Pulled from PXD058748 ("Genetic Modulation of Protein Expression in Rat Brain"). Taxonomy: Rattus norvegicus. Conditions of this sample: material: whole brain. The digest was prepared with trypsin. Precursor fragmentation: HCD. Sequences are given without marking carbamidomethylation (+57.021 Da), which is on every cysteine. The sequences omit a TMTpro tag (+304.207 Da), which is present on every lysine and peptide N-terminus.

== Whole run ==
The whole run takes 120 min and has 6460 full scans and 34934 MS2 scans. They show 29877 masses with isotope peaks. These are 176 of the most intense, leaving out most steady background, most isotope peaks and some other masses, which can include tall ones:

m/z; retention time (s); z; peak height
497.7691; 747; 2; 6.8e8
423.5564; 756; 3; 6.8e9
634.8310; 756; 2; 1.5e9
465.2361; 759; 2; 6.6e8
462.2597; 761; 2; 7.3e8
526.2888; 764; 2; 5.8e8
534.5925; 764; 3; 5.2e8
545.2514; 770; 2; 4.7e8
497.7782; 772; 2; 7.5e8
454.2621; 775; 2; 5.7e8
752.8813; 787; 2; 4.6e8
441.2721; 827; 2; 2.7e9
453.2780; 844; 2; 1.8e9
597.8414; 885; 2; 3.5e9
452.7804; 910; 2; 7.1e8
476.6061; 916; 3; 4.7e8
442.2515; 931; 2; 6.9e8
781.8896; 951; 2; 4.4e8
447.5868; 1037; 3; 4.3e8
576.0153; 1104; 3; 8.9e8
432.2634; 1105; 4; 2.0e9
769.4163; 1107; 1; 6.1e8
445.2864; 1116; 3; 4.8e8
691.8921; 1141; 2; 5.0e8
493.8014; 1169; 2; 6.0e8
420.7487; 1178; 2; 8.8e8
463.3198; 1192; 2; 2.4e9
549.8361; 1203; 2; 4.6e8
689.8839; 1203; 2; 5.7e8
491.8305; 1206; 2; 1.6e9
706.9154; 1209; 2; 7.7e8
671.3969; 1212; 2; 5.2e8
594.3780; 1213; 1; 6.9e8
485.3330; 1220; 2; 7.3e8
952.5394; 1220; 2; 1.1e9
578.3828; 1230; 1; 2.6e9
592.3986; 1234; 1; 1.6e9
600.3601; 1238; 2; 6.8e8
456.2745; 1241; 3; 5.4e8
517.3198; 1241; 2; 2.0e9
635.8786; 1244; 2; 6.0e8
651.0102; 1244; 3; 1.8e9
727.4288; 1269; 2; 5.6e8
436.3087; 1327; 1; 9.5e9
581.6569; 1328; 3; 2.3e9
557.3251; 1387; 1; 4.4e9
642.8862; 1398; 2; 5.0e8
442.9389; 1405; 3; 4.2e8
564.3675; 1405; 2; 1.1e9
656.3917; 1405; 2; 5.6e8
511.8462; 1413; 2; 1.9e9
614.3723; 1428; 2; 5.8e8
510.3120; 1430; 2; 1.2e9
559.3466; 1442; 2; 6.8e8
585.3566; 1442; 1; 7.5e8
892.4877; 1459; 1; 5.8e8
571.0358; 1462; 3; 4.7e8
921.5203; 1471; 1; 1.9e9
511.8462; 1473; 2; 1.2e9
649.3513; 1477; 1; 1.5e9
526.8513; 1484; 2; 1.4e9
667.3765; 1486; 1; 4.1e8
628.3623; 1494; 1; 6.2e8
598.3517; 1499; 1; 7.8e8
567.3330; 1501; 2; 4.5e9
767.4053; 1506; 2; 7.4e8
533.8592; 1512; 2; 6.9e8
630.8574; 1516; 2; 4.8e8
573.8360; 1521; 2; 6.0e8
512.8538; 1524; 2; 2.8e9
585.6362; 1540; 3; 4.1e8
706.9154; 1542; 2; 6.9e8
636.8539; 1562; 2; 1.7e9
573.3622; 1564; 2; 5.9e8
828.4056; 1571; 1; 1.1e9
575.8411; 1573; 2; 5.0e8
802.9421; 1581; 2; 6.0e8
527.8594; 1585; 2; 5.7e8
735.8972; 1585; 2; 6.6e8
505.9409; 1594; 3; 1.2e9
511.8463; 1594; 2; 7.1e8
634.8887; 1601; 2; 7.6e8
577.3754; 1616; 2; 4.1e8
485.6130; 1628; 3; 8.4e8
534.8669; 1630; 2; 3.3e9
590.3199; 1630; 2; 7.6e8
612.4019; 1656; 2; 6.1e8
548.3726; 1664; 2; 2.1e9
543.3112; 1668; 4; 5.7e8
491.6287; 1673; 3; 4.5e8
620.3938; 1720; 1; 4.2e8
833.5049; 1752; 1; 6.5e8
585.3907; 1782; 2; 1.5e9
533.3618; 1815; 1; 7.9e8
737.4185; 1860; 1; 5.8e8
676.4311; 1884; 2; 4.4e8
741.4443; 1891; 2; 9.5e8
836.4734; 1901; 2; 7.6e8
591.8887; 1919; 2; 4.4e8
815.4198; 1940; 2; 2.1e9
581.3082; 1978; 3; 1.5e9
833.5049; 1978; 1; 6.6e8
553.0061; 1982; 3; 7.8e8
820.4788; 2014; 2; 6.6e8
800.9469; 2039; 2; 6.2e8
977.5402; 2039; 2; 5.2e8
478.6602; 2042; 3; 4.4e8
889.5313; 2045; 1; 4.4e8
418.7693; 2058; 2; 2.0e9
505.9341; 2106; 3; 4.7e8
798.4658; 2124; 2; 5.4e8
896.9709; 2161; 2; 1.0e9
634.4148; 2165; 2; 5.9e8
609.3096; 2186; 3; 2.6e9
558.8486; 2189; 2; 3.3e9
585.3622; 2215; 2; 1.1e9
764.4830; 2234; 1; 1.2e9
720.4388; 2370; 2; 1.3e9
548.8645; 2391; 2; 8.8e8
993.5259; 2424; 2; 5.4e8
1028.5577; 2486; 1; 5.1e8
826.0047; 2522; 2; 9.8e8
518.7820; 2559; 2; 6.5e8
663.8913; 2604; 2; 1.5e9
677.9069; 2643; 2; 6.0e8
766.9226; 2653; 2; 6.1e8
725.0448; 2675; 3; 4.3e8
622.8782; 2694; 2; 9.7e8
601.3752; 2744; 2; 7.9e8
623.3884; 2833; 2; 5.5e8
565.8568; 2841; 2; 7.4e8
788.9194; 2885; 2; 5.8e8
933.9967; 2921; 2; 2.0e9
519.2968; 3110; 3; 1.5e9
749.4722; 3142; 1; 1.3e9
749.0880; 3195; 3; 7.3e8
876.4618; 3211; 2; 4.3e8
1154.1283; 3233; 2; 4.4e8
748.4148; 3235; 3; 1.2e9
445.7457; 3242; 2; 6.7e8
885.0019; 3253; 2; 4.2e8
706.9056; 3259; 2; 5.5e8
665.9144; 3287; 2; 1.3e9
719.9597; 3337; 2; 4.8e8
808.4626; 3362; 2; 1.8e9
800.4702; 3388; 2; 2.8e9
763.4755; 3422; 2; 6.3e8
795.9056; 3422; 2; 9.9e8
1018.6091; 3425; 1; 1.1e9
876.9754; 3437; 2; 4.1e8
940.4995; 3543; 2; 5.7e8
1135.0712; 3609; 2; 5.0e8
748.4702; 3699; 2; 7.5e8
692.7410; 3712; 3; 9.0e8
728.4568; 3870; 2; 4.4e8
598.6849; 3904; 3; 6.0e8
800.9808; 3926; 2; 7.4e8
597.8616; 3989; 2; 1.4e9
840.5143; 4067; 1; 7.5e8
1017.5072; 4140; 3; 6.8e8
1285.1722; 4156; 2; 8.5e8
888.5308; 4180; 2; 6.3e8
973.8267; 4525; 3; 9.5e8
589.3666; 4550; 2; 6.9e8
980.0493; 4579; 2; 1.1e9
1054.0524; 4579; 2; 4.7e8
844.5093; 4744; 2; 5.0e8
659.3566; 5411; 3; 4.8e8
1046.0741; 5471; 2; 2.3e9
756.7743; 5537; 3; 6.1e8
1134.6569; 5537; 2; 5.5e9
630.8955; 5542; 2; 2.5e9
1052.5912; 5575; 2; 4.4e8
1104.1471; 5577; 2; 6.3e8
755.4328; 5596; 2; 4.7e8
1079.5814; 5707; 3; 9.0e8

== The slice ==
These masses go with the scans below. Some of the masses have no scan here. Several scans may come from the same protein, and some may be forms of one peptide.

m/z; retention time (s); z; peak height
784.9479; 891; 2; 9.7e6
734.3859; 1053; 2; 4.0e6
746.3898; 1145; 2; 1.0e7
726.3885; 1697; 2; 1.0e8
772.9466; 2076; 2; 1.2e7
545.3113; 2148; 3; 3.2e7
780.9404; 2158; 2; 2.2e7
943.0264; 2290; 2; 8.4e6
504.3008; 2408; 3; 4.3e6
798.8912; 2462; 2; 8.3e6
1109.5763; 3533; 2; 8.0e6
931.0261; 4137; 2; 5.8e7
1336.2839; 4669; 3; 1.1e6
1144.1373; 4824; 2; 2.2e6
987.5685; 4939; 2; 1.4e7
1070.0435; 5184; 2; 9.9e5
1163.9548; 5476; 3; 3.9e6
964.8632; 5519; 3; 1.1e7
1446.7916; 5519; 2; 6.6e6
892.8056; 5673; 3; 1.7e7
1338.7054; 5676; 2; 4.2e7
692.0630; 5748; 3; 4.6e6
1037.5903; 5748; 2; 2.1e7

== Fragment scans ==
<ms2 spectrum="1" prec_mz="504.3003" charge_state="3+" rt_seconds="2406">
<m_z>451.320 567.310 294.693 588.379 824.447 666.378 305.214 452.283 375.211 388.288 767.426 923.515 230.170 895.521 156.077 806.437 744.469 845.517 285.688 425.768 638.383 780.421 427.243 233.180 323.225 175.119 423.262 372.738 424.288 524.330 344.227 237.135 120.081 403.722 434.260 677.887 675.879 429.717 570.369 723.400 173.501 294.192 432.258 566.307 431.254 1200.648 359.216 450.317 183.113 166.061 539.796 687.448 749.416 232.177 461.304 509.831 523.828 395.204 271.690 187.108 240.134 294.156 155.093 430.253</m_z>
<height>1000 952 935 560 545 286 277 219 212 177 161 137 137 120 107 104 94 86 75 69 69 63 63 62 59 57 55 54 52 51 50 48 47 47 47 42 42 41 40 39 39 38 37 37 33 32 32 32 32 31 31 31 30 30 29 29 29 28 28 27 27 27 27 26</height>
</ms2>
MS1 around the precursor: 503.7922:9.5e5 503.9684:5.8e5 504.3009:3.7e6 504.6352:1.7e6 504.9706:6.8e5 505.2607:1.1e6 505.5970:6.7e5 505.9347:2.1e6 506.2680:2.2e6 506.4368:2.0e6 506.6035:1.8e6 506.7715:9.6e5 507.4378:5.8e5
Suggested sequence: FDVTGVHK
Confidence: very strong
Source protein: Tectonin beta-propeller repeat containing 2 (Tecpr2, A0ABK0LI88)
Matched peaks: imm. F (120.081) | int. VH (237.135) | int. GVH (294.156) | y2(2+) (294.693) | intact tag (305.214) | y3(2+) (344.227) | y4(2+) (372.738) | int. TGVH (395.204) | y5(2+) (423.262) | a1 (424.288) | y1 (451.320) | b1 (452.283) | b2 (567.310) | y2-H2O (570.369) | y2 (588.379) | a3 (638.383) | b3 (666.378) | y3 (687.448) | y4 (744.469) | b4-H2O (749.416) | b4 (767.426) | b5-H2O (806.437) | b5 (824.447) | y5 (845.517) | a6 (895.521) | b6 (923.515)

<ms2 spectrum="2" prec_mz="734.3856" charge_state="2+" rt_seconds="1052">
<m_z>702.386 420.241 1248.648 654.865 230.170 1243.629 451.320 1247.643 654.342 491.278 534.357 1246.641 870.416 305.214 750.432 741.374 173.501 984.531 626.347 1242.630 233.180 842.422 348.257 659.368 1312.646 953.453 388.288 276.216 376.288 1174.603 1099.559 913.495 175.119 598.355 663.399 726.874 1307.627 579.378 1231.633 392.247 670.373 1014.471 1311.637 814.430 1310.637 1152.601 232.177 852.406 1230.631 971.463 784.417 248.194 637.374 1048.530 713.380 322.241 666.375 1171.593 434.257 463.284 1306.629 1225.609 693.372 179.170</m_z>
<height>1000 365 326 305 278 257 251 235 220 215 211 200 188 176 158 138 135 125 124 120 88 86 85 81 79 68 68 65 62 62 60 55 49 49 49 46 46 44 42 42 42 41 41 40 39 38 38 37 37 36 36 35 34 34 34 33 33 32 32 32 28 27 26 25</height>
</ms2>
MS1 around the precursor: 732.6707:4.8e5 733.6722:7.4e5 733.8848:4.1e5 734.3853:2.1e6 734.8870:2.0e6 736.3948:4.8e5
Suggested sequence: DAYSEM(ox)K
Confidence: very strong
Source protein: Novel acetylcholine receptor chaperone (Tmem35a, Q6JAM9)
Matched peaks: intact tag (305.214) | a1 (392.247) | b1 (420.241) | y1 (451.320) | a2 (463.284) | b2 (491.278) | y2-CH4SO (534.357) | y2 (598.355) | a3 (626.347) | b3 (654.342) | y3-CH4SO (663.399) | p-CH4SO(2+) (702.386) | a4 (713.380) | b4 (741.374) | y4-CH4SO (750.432) | y4 (814.430) | a5 (842.422) | b5-H2O (852.406) | b5 (870.416) | y5-CH4SO (913.495) | b6-CH4SO (953.453) | y6-CH4SO (984.531) | y6 (1048.530)

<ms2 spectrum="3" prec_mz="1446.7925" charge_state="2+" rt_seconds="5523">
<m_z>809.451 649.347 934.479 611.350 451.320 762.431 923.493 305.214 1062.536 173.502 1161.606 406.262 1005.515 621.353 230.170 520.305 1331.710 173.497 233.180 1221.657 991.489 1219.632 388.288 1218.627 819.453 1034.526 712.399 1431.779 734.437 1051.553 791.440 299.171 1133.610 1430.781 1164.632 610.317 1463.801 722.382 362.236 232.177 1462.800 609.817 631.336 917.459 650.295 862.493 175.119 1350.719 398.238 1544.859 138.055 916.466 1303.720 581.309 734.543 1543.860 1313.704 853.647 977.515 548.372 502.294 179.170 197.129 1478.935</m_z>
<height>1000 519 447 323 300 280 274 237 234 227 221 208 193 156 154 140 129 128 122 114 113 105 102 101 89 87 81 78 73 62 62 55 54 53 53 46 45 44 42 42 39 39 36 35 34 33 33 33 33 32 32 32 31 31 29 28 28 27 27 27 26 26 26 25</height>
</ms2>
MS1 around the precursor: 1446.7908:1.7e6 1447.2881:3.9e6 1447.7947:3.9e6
Suggested sequence: TNELGDAGVGLVLQGLQNPTCK
Confidence: very strong
Source protein: Ribonuclease inhibitor (Rnh1, P29315)
Matched peaks: int. LQG (299.171) | intact tag (305.214) | int. VLQG (398.238) | b1 (406.262) | y1 (451.320) | b2-H2O (502.294) | b2 (520.305) | y2 (611.350) | a3 (621.353) | b3-H2O (631.336) | b3 (649.347) | y3 (712.399) | a4 (734.437) | b4 (762.431) | y4-H2O (791.440) | y4 (809.451) | b5 (819.453) | b6-H2O (916.466) | b6-NH3 (917.459) | y5 (923.493) | b6 (934.479) | a7 (977.515) | b7 (1005.515) | y6-NH3 (1034.526) | y6 (1051.553) | b8 (1062.536) | a9 (1133.610) | b9 (1161.606) | y7 (1164.632) | b10 (1218.627) | b10 M+1 (1219.632) | y8 (1221.657) | a11 (1303.720) | b11-H2O (1313.704) | b11 (1331.710) | b12 (1430.781) | b12 M+1 (1431.779) | y10 (1462.800) | y10 M+1 (1463.801) | b13 (1543.860) | b13 M+1 (1544.859)

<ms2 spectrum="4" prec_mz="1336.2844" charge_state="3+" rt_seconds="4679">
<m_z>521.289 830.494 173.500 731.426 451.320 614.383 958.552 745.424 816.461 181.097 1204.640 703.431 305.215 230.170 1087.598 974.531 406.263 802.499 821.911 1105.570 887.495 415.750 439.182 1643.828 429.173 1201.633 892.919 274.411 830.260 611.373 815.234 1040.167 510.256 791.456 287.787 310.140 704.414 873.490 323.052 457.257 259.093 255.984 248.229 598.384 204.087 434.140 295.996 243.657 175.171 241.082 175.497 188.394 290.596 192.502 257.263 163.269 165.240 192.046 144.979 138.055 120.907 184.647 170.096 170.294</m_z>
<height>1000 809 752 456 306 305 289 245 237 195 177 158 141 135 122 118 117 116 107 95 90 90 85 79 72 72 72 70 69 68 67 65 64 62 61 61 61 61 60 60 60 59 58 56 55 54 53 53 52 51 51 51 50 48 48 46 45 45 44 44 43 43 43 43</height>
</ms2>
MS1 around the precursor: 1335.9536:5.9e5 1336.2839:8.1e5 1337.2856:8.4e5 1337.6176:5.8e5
Suggested sequence: TDPLVQENGCEEYGIMCPM(ox)EEVMSAAMYK
Confidence: weak
Other contenders: TDPLVQENGCEEYGIM(ox)CPMEEVMSAAMYK (weak)
The fragments leave the site open.
Source protein: Oxidation resistance protein 1 (Oxr1, A0A8I6A1T7)
Matched peaks (first sequence): int. EE-H2O (241.082) | int. EE (259.093) | intact tag (305.215) | b1 (406.263) | int. QENG (429.173) | y1 (451.320) | b2 (521.289) | y2 (614.383) | a4 (703.431) | b4 (731.426) | y3 (745.424) | a5 (802.499) | y4 (816.461) | b5 (830.494) | y5 (887.495) | b6 (958.552) | y6 (974.531) | b7 (1087.598) | y7 (1105.570) | b8 (1201.633) | y8 (1204.640)

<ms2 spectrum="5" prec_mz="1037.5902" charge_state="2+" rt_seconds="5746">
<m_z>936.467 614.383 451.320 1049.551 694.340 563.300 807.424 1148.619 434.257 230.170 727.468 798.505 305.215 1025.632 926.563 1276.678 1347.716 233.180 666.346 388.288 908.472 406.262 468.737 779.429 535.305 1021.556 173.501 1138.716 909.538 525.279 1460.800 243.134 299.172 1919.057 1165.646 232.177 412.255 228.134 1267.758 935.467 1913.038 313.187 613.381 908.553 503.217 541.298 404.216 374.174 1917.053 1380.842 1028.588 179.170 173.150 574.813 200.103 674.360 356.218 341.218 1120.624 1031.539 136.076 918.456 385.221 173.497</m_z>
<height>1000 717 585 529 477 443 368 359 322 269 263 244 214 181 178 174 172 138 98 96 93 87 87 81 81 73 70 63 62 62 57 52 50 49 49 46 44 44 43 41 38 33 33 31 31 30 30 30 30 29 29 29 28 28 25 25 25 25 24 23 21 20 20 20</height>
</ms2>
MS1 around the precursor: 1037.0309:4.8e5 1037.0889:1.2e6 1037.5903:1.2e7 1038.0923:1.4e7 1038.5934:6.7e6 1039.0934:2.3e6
Suggested sequence: EEMLEIVQAIYK
Confidence: very strong
Source protein: Neuron-specific calcium-binding protein hippocalcin (Hpca, P84076)
Matched peaks: imm. Y (136.076) | int. QA (200.103) | int. VQ (228.134) | int. LE (243.134) | int. VQA (299.172) | intact tag (305.215) | int. QAI (313.187) | int. IVQ (341.218) | int. LEI (356.218) | int. EML (374.174) | a1 (406.262) | int. IVQA (412.255) | b1 (434.257) | y1 (451.320) | int. EMLE (503.217) | a2 (535.305) | b2 (563.300) | y2 (614.383) | a3 (666.346) | b3 (694.340) | y3 (727.468) | a4 (779.429) | y4 (798.505) | b4 (807.424) | a5 (908.472) | y5-NH3 (909.538) | b5-H2O (918.456) | y5 (926.563) | b5 (936.467) | a6 (1021.556) | y6 (1025.632) | p-H2O(2+) (1028.588) | b6-H2O (1031.539) | b6 (1049.551) | a7 (1120.624) | y7 (1138.716) | b7 (1148.619) | y8 (1267.758) | b8 (1276.678) | b9 (1347.716) | y9 (1380.842) | b10 (1460.800)

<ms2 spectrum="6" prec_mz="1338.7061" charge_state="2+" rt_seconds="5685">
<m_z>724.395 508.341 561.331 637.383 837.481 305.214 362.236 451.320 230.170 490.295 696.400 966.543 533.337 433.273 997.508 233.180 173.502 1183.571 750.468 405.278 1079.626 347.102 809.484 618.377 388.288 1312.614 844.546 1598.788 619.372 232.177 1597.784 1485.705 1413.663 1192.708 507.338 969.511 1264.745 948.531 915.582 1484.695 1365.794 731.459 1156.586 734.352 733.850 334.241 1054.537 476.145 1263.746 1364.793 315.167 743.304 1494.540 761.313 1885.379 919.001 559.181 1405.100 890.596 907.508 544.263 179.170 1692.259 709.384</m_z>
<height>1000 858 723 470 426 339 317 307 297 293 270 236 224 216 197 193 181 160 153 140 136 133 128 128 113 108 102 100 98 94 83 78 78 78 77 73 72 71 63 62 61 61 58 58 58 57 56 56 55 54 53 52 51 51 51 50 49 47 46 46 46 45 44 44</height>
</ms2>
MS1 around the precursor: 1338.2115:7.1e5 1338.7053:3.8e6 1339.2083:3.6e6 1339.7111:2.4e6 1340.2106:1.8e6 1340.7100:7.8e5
Suggested sequence: GAGAYICGEETALIESIEGK
Confidence: very strong
Source protein: NADH dehydrogenase [ubiquinone] flavoprotein 1, mitochondrial (Ndufv1, A0A8I6ALF5)
Matched peaks: intact tag (305.214) | a1 (334.241) | int. CGE (347.102) | b1 (362.236) | a2 (405.278) | b2 (433.273) | y1 (451.320) | int. CGEE (476.145) | b3 (490.295) | y2 (508.341) | a4 (533.337) | b4 (561.331) | y3-H2O (619.372) | y3 (637.383) | a5 (696.400) | b5 (724.395) | y4 (750.468) | a6 (809.484) | b6 (837.481) | y6-H2O (948.531) | y6 (966.543) | a7 (969.511) | b7 (997.508) | b8 (1054.537) | y7 (1079.626) | b9 (1183.571) | y8 (1192.708) | y9 (1263.746) | y9 M+1 (1264.745) | b10 (1312.614) | y10 (1364.793) | y10 M+1 (1365.794) | b11 (1413.663) | b12 (1484.695) | b12 M+1 (1485.705) | b13 (1597.784) | b13 M+1 (1598.788)

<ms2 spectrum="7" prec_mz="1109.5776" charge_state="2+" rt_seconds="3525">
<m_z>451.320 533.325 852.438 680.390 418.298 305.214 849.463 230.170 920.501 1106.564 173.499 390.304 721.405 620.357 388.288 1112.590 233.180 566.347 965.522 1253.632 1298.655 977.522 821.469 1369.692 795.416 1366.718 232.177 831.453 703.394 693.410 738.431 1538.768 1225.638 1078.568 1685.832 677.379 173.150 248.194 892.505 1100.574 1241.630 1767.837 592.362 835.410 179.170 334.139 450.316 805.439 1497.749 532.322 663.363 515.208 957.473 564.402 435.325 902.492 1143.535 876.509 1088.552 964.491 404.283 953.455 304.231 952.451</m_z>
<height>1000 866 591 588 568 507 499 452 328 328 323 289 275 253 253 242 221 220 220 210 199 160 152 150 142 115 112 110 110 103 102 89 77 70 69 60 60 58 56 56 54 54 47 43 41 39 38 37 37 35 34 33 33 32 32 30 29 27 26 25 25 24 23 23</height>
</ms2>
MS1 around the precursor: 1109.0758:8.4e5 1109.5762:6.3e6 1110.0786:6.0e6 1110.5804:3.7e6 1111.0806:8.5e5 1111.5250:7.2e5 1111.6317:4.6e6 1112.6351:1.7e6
Suggested sequence: LDSTQAGEFLGDNDK
Confidence: very strong
Source protein: Brefeldin A-inhibited guanine nucleotide-exchange protein 1 (Arfgef1, D4A631)
Matched peaks: intact tag (305.214) | int. GEF (334.139) | a1 (390.304) | b1 (418.298) | y1 (451.320) | b2 (533.325) | y2 (566.347) | a3 (592.362) | b3 (620.357) | y3-NH3 (663.363) | y3 (680.390) | a4 (693.410) | b4-H2O (703.394) | b4 (721.405) | y4 (795.416) | a5 (821.469) | b5-H2O (831.453) | y5-NH3 (835.410) | b5 (849.463) | y5 (852.438) | a6 (892.505) | b6-H2O (902.492) | b6 (920.501) | y6 (965.522) | b7 (977.522) | a8 (1078.568) | b8-H2O (1088.552) | p-H2O(2+) (1100.574) | b8 (1106.564) | y7 (1112.590) | a9 (1225.638) | y8 (1241.630) | b9 (1253.632) | y9 (1298.655) | b10 (1366.718) | y10 (1369.692) | y11 (1497.749) | b12 (1538.768) | y13 (1685.832) | b14 (1767.837)

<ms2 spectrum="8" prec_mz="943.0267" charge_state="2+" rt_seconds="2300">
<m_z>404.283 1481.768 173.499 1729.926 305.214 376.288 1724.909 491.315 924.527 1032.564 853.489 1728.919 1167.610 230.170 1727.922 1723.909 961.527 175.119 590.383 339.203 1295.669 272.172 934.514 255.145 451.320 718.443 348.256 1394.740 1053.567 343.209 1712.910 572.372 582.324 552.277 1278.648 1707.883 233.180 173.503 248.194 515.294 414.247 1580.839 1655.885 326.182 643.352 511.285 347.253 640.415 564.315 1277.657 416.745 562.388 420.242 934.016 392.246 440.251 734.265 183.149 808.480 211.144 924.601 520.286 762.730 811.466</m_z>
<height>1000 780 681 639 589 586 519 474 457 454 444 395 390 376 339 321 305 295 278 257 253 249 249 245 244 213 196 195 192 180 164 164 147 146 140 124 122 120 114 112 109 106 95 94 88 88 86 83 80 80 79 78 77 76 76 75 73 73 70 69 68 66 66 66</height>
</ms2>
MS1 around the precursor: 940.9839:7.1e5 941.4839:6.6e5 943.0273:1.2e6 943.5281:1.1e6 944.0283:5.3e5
Suggested sequence: VSVQNEAPLQTAAPR
Confidence: very strong
Source protein: Cadherin-15 (Cdh15, Q75NI5)
Matched peaks: y1 (175.119) | int. PL-CO (183.149) | int. PL (211.144) | y2-NH3 (255.145) | y2 (272.172) | intact tag (305.214) | y3-NH3 (326.182) | int. PLQ (339.203) | y3 (343.209) | a1 (376.288) | b1 (404.283) | y4 (414.247) | int. PLQT (440.251) | b2 (491.315) | int. PLQTA (511.285) | y5 (515.294) | a3 (562.388) | b3-H2O (572.372) | int. PLQTAA (582.324) | b3 (590.383) | y6 (643.352) | b4 (718.443) | y8 (853.489) | y9 (924.527) | p-H2O(2+) (934.016) | p-NH3(2+) (934.514) | b6 (961.527) | b7 (1032.564) | y10 (1053.567) | y11 (1167.610) | y12-H2O (1277.657) | y12-NH3 (1278.648) | y12 (1295.669) | y13 (1394.740) | y14 (1481.768)

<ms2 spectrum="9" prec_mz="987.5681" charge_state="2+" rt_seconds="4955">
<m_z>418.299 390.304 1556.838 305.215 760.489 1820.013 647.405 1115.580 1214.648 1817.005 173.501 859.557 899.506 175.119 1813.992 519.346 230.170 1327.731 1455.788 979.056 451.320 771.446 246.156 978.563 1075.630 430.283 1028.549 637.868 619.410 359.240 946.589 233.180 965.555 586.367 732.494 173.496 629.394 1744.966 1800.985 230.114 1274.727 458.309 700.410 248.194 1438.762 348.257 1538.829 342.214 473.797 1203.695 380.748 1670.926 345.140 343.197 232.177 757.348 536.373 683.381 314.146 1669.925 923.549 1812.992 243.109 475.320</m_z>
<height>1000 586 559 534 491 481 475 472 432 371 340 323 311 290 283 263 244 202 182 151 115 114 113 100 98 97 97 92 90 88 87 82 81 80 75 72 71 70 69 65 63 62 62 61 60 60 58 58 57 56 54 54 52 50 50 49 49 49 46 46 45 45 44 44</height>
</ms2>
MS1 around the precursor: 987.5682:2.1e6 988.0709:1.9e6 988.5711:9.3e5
Suggested sequence: ITQLVSEQANQVLAR
Confidence: very strong
Source protein: Kinesin-like protein KIF21A (Kif21a, D3ZCG2)
Matched peaks: y1 (175.119) | int. TQ (230.114) | int. NQ (243.109) | y2 (246.156) | intact tag (305.215) | int. QAN (314.146) | y3-NH3 (342.214) | int. TQL (343.197) | int. SEQ (345.140) | y3 (359.240) | a1 (390.304) | b1 (418.299) | y4 (458.309) | b2 (519.346) | y5 (586.367) | a3 (619.410) | b3-H2O (629.394) | b3 (647.405) | y6-NH3 (683.381) | y6 (700.410) | a4 (732.494) | b4 (760.489) | y7 (771.446) | b5 (859.557) | y8 (899.506) | b6 (946.589) | p-H2O(2+) (978.563) | p-NH3(2+) (979.056) | y9 (1028.549) | b7 (1075.630) | y10 (1115.580) | b8 (1203.695) | y11 (1214.648) | b9 (1274.727) | y12 (1327.731) | y13-NH3 (1438.762) | y13 (1455.788) | y14-H2O (1538.829) | y14 (1556.838)

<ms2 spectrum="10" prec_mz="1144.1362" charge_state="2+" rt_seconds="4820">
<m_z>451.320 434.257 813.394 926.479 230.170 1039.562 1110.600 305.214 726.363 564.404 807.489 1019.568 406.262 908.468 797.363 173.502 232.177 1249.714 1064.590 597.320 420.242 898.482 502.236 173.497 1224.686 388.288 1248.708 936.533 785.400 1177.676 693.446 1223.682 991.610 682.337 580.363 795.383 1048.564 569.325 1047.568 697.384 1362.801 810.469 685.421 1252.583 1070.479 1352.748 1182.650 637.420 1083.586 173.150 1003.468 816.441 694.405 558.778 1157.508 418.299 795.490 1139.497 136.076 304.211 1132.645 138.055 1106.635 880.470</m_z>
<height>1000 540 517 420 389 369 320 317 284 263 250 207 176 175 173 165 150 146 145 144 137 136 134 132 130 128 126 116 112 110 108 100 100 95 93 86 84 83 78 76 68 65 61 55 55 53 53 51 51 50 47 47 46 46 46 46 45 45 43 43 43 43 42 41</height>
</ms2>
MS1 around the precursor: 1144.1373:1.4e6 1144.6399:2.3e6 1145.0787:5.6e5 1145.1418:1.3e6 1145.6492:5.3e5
Suggested sequence: EYESIIAIQENELK
Confidence: very strong
Source protein: Nucleobindin 2 (Nucb2, A0ABK0L5A9)
Matched peaks: imm. Y (136.076) | intact tag (305.214) | a1 (406.262) | b1 (434.257) | y1 (451.320) | y2 (564.404) | a2 (569.325) | b2 (597.320) | y3 (693.446) | b3 (726.363) | a4 (785.400) | b4-H2O (795.383) | y4 (807.489) | b4 (813.394) | a5 (898.482) | b5-H2O (908.468) | b5 (926.479) | y5 (936.533) | b6 (1039.562) | y6-NH3 (1047.568) | y6-NH3 M+1 (1048.564) | y6 (1064.590) | b7 (1110.600) | y7 (1177.676) | b8 (1223.682) | b8 M+1 (1224.686) | y8 (1248.708) | y8 M+1 (1249.714)

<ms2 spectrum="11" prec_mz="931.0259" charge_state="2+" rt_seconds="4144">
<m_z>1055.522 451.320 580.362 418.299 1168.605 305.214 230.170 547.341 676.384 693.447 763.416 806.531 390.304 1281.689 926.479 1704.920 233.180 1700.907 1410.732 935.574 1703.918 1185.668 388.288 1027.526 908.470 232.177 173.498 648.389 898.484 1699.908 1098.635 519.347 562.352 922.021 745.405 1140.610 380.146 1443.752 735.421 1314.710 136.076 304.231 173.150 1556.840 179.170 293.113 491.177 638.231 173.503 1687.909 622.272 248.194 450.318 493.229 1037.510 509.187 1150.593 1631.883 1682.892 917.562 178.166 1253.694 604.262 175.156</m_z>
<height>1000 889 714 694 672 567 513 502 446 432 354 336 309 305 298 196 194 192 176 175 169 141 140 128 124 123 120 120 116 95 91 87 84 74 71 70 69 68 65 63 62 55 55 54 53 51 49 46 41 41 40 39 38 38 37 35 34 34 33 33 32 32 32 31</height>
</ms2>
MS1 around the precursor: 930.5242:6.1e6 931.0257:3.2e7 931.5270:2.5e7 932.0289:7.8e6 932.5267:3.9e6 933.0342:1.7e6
Suggested sequence: LEESYELIEK
Confidence: very strong
Source protein: Phospholipid-transporting ATPase (Atp8a1, A0A8I5ZKC1)
Matched peaks: imm. Y (136.076) | int. YE (293.113) | intact tag (305.214) | int. ESY (380.146) | a1 (390.304) | b1 (418.299) | y1 (451.320) | int. SYEL (493.229) | int. EESY (509.187) | a2 (519.347) | b2 (547.341) | y2-H2O (562.352) | y2 (580.362) | a3 (648.389) | b3 (676.384) | y3 (693.447) | a4 (735.421) | b4-H2O (745.405) | b4 (763.416) | y4 (806.531) | a5 (898.484) | b5-H2O (908.470) | y5-H2O (917.562) | p-H2O(2+) (922.021) | b5 (926.479) | y5 (935.574) | a6 (1027.526) | b6-H2O (1037.510) | b6 (1055.522) | y6 (1098.635) | a7 (1140.610) | b7-H2O (1150.593) | b7 (1168.605) | y7 (1185.668) | a8 (1253.694) | b8 (1281.689) | y8 (1314.710) | b9 (1410.732) | y9 (1443.752)

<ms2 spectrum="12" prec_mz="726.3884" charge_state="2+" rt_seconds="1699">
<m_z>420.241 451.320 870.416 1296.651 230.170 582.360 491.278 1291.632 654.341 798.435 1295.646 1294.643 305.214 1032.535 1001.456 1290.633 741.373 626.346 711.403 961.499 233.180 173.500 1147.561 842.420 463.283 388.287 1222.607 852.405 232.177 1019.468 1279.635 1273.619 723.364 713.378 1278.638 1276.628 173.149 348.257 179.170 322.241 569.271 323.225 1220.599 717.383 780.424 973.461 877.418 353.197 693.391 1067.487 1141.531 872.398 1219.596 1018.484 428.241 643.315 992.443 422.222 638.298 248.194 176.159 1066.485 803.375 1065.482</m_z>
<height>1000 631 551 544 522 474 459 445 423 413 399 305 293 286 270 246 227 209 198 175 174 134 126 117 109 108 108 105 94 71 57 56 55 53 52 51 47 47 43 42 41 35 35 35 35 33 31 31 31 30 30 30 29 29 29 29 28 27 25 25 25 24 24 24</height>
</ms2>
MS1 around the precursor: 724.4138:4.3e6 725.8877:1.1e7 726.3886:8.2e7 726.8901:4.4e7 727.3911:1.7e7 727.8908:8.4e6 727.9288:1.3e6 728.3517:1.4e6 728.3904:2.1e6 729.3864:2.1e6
Compared with scan 2, the neutral mass is about 15.99 Da lighter. Recurring here: scan 2's b1, b2, b3, b4, b5 and y1. Moved by the same mass: scan 2's y2 to 582.360, y4 to 798.435, y6 to 1032.535.
Suggested sequence: DAYSEMK
Confidence: very strong
Source protein: Novel acetylcholine receptor chaperone (Tmem35a, Q6JAM9)
Matched peaks: intact tag (305.214) | b1 (420.241) | y1 (451.320) | a2 (463.283) | b2 (491.278) | y2 (582.360) | a3 (626.346) | b3 (654.341) | y3-H2O (693.391) | y3 (711.403) | a4 (713.378) | p-H2O(2+) (717.383) | b4-H2O (723.364) | b4 (741.373) | y4-H2O (780.424) | y4 (798.435) | a5 (842.420) | b5-H2O (852.405) | b5 (870.416) | y5 (961.499) | a6 (973.461) | b6 (1001.456) | y6 (1032.535)

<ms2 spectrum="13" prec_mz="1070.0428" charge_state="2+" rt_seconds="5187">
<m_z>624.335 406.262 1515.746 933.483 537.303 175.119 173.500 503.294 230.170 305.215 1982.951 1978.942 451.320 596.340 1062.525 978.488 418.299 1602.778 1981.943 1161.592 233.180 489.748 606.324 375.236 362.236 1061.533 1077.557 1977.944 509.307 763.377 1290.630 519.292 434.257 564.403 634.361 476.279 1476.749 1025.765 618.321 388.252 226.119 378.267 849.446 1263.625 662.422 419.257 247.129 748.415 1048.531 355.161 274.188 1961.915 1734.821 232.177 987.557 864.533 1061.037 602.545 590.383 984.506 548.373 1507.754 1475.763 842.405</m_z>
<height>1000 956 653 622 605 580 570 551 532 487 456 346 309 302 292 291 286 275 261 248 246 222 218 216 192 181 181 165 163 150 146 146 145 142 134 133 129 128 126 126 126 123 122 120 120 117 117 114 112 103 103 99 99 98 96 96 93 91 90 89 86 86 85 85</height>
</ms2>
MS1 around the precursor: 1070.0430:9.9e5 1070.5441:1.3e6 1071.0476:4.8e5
Suggested sequence: TMSPQEVEGLMEQTVR
Confidence: very strong
Source protein: Cullin-9 (Cul9, A0A0G2K652)
Matched peaks: y1 (175.119) | int. PQ (226.119) | y2 (274.188) | intact tag (305.215) | int. PQE (355.161) | y3 (375.236) | a1 (378.267) | b1 (406.262) | y4 (503.294) | a2 (509.307) | b2-H2O (519.292) | b2 (537.303) | a3 (596.340) | b3-H2O (606.324) | b3 (624.335) | y6 (763.377) | b5 (849.446) | y8 (933.483) | b6 (978.488) | p-H2O(2+) (1061.037) | p-NH3(2+) (1061.533) | y9 (1062.525) | b7 (1077.557) | y10 (1161.592) | b9 (1263.625) | y11 (1290.630) | b11 (1507.754) | y13 (1515.746) | y14 (1602.778)

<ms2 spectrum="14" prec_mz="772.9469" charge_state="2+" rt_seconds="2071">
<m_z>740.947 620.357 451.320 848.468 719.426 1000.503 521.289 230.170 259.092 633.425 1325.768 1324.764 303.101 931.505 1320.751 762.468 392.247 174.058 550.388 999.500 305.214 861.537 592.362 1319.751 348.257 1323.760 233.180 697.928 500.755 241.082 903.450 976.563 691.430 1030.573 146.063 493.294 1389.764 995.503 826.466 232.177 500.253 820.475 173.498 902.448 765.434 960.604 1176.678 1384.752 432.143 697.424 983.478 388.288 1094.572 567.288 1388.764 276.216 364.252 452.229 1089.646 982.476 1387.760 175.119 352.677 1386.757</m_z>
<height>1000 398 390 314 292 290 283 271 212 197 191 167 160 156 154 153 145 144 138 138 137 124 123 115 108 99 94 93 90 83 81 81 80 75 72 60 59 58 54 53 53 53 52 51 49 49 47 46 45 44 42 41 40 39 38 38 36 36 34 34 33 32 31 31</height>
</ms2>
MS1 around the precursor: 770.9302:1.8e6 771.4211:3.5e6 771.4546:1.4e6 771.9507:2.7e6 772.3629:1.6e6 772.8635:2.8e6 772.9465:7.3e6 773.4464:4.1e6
Suggested sequence: SEVVEM(ox)VK
Confidence: very strong
Source protein: Phospholipid-transporting ATPase (Atp8a1, A0A8I5ZKC1)
Matched peaks: intact tag (305.214) | a1 (364.252) | b1 (392.247) | y1 (451.320) | a2 (493.294) | b2 (521.289) | y2 (550.388) | a3 (592.362) | b3 (620.357) | y3-CH4SO (633.425) | a4 (691.430) | y3 (697.424) | b4 (719.426) | p-CH4SO(2+) (740.947) | y4-CH4SO (762.468) | a5 (820.475) | y4 (826.466) | b5 (848.468) | y5-CH4SO (861.537) | b6-CH4SO (931.505) | y6-CH4SO (960.604) | b6 (995.503) | b7-CH4SO (1030.573) | y7-CH4SO (1089.646) | b7 (1094.572)

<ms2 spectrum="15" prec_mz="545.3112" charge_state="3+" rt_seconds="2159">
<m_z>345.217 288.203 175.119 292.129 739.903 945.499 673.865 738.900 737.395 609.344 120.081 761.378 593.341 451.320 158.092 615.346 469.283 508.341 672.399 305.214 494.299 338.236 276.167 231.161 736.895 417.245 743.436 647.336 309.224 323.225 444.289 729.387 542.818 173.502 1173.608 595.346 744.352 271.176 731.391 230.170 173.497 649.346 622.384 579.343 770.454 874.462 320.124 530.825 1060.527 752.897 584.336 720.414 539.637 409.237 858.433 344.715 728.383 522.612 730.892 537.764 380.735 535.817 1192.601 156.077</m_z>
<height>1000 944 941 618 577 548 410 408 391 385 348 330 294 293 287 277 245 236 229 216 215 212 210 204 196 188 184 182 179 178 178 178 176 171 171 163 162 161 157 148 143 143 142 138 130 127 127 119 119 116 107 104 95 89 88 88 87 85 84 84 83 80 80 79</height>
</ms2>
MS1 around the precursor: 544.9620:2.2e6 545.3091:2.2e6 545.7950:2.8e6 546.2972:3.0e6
Suggested sequence: RIDALNTEELR
Confidence: very strong
Source protein: Oxidation resistance protein 1 (Oxr1, A0A8I6A1T7)
Matched peaks: y1-NH3 (158.092) | y1 (175.119) | b1(2+) (231.161) | y2-NH3 (271.176) | y2 (288.203) | intact tag (305.214) | b3(2+) (345.217) | b4(2+) (380.735) | y3 (417.245) | b6(2+) (494.299) | b7-H2O(2+) (535.817) | p-NH3(3+) (539.637) | b8(2+) (609.344) | y5 (647.336) | b3-NH3 (672.399) | b9(2+) (673.865) | b4-NH3 (743.436) | y6-NH3 (744.352) | y6 (761.378) | y7 (874.462) | y8 (945.499) | y9 (1060.527) | y10 (1173.608)

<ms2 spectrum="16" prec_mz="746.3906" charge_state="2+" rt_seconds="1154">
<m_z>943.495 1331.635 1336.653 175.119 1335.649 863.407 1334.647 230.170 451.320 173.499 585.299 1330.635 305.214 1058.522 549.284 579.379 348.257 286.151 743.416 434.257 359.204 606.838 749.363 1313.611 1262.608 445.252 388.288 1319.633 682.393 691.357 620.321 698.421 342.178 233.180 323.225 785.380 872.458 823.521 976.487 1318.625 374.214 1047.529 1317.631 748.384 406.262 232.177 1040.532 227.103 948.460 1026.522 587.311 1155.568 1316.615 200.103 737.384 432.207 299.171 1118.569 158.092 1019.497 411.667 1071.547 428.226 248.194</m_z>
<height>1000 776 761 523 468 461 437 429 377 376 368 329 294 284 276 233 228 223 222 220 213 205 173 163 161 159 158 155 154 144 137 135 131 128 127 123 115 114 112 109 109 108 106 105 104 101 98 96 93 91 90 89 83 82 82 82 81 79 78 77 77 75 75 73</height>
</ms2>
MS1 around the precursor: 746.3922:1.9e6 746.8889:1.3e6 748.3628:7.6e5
Suggested sequence: EDAENLAAAQR
Confidence: very strong
Source protein: Brefeldin A-inhibited guanine nucleotide-exchange protein 1 (Arfgef1, D4A631)
Matched peaks: y1-NH3 (158.092) | y1 (175.119) | y2-NH3 (286.151) | int. NLA (299.171) | intact tag (305.214) | int. AAAQ (342.178) | y3 (374.214) | a1 (406.262) | y4-NH3 (428.226) | b1 (434.257) | y4 (445.252) | b2 (549.284) | b3 (620.321) | p-H2O(2+) (737.384) | y7 (743.416) | b4 (749.363) | b5 (863.407) | y8 (872.458) | y9 (943.495) | b6 (976.487) | b7 (1047.529) | y10 (1058.522) | b8 (1118.569)
Likely also present: KGSSDELQAEPEPSR/3 at m/z 746.73, with y3 (359.204) | y5 (585.299) | y7 (785.380) | y9 (1026.522) | y10 (1155.568)

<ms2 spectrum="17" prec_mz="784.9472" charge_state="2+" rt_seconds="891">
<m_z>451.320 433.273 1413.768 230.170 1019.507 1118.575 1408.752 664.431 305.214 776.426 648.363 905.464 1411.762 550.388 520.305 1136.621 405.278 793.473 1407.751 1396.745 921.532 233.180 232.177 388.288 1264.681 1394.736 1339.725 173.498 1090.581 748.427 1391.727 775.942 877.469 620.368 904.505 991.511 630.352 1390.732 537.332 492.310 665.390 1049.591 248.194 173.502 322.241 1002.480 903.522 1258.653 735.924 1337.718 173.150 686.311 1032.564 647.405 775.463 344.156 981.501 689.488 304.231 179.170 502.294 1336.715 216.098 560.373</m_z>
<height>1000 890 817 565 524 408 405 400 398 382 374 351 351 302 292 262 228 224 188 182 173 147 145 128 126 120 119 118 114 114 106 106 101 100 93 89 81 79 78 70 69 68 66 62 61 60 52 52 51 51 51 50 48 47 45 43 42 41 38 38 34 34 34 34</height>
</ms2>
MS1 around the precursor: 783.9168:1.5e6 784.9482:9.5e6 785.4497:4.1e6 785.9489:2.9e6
Suggested sequence: QSQQENVK
Confidence: very strong
Source protein: Caskin-1 (Caskin1, Q8VHK2)
Matched peaks: int. SQ (216.098) | intact tag (305.214) | int. SQQ (344.156) | a1 (405.278) | b1 (433.273) | y1 (451.320) | a2 (492.310) | b2-H2O (502.294) | b2 (520.305) | y2 (550.388) | a3 (620.368) | b3-H2O (630.352) | y3-NH3 (647.405) | b3 (648.363) | y3 (664.431) | a4 (748.427) | y4-H2O (775.463) | p-H2O(2+) (775.942) | b4 (776.426) | y4 (793.473) | a5 (877.469) | y5-H2O (903.522) | y5-NH3 (904.505) | b5 (905.464) | y5 (921.532) | a6 (991.511) | b6-NH3 (1002.480) | b6 (1019.507) | y6-NH3 (1032.564) | y6 (1049.591) | a7 (1090.581) | b7 (1118.575) | y7 (1136.621)

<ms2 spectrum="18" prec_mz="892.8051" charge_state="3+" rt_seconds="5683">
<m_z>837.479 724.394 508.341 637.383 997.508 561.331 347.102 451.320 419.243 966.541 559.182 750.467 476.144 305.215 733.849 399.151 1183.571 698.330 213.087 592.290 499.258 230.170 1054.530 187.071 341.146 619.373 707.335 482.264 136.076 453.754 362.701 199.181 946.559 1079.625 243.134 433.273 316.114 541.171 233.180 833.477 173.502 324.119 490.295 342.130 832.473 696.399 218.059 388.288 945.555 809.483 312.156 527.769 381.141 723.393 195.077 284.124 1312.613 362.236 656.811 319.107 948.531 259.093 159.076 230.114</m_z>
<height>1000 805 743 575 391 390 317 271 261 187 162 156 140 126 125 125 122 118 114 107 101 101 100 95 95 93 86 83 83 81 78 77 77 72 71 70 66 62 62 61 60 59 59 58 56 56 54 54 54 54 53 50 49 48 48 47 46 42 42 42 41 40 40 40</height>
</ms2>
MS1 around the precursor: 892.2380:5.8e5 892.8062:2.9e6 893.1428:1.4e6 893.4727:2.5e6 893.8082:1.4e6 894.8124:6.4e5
The same neutral mass as scan 6, in a different charge state and at about the same time. Recurring here: that scan's b9, b10, y1, y2, y3, y4, y6 and y7.
Suggested sequence: GAGAYICGEETALIESIEGK
Confidence: very strong
Source protein: NADH dehydrogenase [ubiquinone] flavoprotein 1, mitochondrial (Ndufv1, A0A8I6ALF5)
Matched peaks: imm. Y (136.076) | int. GE-CO (159.076) | int. GE (187.071) | int. CG (218.059) | int. IE (243.134) | int. EE (259.093) | intact tag (305.215) | int. GEE (316.114) | int. CGE (347.102) | b1 (362.236) | b2 (433.273) | y1 (451.320) | int. CGEE (476.144) | b3 (490.295) | y2 (508.341) | b4 (561.331) | y3-H2O (619.373) | y3 (637.383) | a5 (696.399) | b5 (724.394) | y4 (750.467) | a6 (809.483) | b6 (837.479) | y6-H2O (948.531) | y6 (966.541) | b7 (997.508) | b8 (1054.530) | y7 (1079.625) | b9 (1183.571) | b10 (1312.613)

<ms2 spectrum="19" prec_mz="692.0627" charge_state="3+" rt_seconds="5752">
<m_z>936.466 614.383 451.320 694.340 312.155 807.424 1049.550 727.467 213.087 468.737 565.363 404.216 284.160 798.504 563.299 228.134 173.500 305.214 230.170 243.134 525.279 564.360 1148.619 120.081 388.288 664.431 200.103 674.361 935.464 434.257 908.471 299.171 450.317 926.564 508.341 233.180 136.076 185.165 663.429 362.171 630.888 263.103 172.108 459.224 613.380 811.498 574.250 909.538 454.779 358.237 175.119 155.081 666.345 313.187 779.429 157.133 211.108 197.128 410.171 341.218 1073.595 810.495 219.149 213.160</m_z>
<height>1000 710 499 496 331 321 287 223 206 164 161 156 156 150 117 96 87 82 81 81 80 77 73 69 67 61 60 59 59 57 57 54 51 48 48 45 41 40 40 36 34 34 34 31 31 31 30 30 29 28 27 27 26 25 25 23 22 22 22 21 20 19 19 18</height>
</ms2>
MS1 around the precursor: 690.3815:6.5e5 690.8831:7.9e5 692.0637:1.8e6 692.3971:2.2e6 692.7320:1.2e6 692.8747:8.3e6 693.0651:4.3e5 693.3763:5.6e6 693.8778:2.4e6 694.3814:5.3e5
Same neutral mass as scan 5, in a different charge state and at about the same time. The peaks in common include scan 5's b5, b6, b7, y1, y2, y3, y4 and y5.
Suggested sequence: EEMLEIVQAIYK
Confidence: very strong
Source protein: Neuron-specific calcium-binding protein hippocalcin (Hpca, P84076)
Matched peaks: imm. Y (136.076) | int. QA-CO (172.108) | int. IV-CO (185.165) | int. QA (200.103) | int. IV (213.160) | int. VQ (228.134) | int. LE (243.134) | int. VQA (299.171) | intact tag (305.214) | int. QAI (313.187) | int. IVQ (341.218) | b1 (434.257) | y1 (451.320) | b2 (563.299) | y2 (614.383) | a3 (666.345) | b3 (694.340) | y3 (727.467) | a4 (779.429) | y4 (798.504) | b4 (807.424) | a5 (908.471) | y5-NH3 (909.538) | y5 (926.564) | b5 (936.466) | b6 (1049.550) | b7 (1148.619)

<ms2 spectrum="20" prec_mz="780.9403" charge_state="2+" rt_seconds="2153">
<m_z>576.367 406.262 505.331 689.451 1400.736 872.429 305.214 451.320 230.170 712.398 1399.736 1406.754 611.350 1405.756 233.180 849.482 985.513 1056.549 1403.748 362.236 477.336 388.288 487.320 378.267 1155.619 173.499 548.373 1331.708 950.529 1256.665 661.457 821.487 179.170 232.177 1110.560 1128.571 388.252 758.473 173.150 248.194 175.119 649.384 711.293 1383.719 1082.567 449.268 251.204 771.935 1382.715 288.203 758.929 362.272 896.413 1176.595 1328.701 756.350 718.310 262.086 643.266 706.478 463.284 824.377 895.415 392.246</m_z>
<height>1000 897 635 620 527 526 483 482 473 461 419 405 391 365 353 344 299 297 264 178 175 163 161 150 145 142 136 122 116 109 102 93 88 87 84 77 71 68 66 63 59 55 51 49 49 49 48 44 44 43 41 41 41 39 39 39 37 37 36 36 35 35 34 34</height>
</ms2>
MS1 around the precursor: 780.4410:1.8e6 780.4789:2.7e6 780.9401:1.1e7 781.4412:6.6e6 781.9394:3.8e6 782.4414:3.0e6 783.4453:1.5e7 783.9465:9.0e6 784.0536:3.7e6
Suggested sequence: TVALCTCK
Confidence: very strong
Source protein: RCG33529, isoform CRA_c (rCG_33529, A6HIL3)
Matched peaks: int. CT (262.086) | intact tag (305.214) | a1 (378.267) | b1 (406.262) | y1 (451.320) | a2 (477.336) | b2-H2O (487.320) | b2 (505.331) | a3 (548.373) | b3 (576.367) | y2 (611.350) | a4 (661.457) | b4 (689.451) | y3 (712.398) | p-H2O(2+) (771.935) | a5 (821.487) | b5 (849.482) | y4 (872.429) | b6 (950.529) | y5 (985.513) | y6 (1056.549) | a7 (1082.567) | b7 (1110.560) | y7 (1155.619)

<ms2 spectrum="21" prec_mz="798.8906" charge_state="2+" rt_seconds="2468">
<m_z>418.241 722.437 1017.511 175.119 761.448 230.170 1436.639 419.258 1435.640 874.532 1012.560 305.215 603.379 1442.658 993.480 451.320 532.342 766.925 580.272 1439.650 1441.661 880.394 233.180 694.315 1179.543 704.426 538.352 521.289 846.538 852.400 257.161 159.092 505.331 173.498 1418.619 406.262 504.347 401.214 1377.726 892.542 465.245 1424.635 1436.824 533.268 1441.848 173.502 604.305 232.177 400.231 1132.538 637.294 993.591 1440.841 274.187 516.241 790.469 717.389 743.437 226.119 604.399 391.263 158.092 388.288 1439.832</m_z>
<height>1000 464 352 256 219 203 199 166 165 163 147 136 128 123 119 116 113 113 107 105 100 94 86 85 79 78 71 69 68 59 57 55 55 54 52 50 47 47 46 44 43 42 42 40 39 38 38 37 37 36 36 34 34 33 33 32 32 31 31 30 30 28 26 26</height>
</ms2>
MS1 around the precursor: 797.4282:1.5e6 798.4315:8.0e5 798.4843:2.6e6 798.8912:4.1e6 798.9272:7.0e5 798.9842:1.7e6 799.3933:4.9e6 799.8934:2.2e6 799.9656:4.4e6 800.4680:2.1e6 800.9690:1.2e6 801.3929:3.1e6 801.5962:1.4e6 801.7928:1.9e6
Suggested sequence: CDGGWLADGSVR
Confidence: very strong
Source protein: Hyaluronan and proteoglycan link protein 2 (Hapln2, Q9ESM2)
Matched peaks: y1-NH3 (158.092) | imm. W (159.092) | y1 (175.119) | y2-NH3 (257.161) | y2 (274.187) | intact tag (305.215) | y4-H2O (400.231) | y4-NH3 (401.214) | y4 (418.241) | b1 (465.245) | y5-NH3 (516.241) | y5 (533.268) | b2 (580.272) | y6 (604.305) | b3 (637.294) | b4 (694.315) | y7 (717.389) | a5 (852.400) | b5 (880.394) | b6 (993.480) | y10 (1017.511) | y11 (1132.538) | b8 (1179.543)

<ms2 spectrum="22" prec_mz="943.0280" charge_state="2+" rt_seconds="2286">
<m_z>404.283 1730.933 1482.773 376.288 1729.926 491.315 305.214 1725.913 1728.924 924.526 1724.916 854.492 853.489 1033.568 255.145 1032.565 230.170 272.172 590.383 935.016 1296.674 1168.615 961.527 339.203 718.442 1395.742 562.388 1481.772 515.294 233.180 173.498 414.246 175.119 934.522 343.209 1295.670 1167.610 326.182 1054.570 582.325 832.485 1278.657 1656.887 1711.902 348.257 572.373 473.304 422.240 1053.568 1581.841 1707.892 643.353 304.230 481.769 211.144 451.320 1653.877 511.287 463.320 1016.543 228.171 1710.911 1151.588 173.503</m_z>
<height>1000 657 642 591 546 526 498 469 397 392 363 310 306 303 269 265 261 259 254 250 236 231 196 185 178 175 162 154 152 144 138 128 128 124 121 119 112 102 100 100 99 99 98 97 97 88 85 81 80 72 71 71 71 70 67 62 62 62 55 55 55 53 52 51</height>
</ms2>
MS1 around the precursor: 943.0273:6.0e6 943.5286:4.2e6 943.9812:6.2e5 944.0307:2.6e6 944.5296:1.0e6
The same precursor as scan 8 and at about the same time. Shared peaks include that scan's y5, y6, y8, y9, y10, y11, y12 and y14.
Suggested sequence: VSVQNEAPLQTAAPR
Confidence: very strong
Source protein: Cadherin-15 (Cdh15, Q75NI5)
Matched peaks: y1 (175.119) | int. PL (211.144) | y2-NH3 (255.145) | y2 (272.172) | intact tag (305.214) | y3-NH3 (326.182) | int. PLQ (339.203) | y3 (343.209) | a1 (376.288) | b1 (404.283) | y4 (414.246) | a2 (463.320) | b2-H2O (473.304) | b2 (491.315) | int. PLQTA (511.287) | y5 (515.294) | a3 (562.388) | b3-H2O (572.373) | int. PLQTAA (582.325) | b3 (590.383) | y6 (643.353) | b4 (718.442) | b5 (832.485) | y8 (853.489) | y8 M+1 (854.492) | y9 (924.526) | p-NH3(2+) (934.522) | p-NH3(2+) M+1 (935.016) | b6 (961.527) | b7 (1032.565) | b7 M+1 (1033.568) | y10 (1053.568) | y10 M+1 (1054.570) | y11 (1167.610) | y12 (1295.670) | y14 (1481.772)

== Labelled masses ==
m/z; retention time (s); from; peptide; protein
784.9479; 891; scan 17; QSQQENVK; Caskin1
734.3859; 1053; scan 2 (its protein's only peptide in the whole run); DAYSEM(ox)K; Tmem35a (rests on one peptide)
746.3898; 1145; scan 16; EDAENLAAAQR; Arfgef1
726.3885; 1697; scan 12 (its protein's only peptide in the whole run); DAYSEMK; Tmem35a (rests on one peptide)
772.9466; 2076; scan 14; SEVVEM(ox)VK; Atp8a1
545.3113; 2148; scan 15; RIDALNTEELR; Oxr1
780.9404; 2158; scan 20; TVALCTCK; RCG33529, isoform CRA_c (A6HIL3)
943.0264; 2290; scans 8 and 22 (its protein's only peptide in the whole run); VSVQNEAPLQTAAPR; Cdh15 (rests on one peptide)
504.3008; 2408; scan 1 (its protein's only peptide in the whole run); FDVTGVHK; Tecpr2 (rests on one peptide)
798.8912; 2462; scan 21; CDGGWLADGSVR; Hapln2
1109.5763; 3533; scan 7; LDSTQAGEFLGDNDK; Arfgef1
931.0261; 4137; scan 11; LEESYELIEK; Atp8a1
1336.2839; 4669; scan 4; TDPLVQENGCEEYGIMCPM(ox)EEVMSAAMYK (site uncertain); Oxr1
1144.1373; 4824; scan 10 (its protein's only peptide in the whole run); EYESIIAIQENELK; Nucb2 (rests on one peptide)
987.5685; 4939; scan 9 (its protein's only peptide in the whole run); ITQLVSEQANQVLAR; Kif21a (rests on one peptide)
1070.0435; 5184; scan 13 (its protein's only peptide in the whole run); TMSPQEVEGLMEQTVR; Cul9 (rests on one peptide)
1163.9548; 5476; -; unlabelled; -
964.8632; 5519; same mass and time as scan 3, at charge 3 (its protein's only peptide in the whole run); TNELGDAGVGLVLQGLQNPTCK; Rnh1 (rests on one peptide)
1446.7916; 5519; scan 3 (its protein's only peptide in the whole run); TNELGDAGVGLVLQGLQNPTCK; Rnh1 (rests on one peptide)
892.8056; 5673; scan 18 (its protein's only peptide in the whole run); GAGAYICGEETALIESIEGK; Ndufv1 (rests on one peptide)
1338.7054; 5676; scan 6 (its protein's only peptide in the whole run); GAGAYICGEETALIESIEGK; Ndufv1 (rests on one peptide)
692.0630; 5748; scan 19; EEMLEIVQAIYK; Hpca
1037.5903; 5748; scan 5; EEMLEIVQAIYK; Hpca

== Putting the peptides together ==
- Scans 4 and 15: 2 peptides of Oxidation resistance protein 1 (Oxr1, A0A8I6A1T7). These scans cover residues 263-291 and 678-688 of its 889 residues.
- Scans 7 and 16: 2 peptides of Brefeldin A-inhibited guanine nucleotide-exchange protein 1 (Arfgef1, D4A631). These scans cover residues 740-754 and 1641-1651 of its 1846 residues.
- Scans 11 and 14: 2 peptides of Phospholipid-transporting ATPase (Atp8a1, A0A8I5ZKC1). These scans cover residues 461-470 and 603-610 of its 985 residues.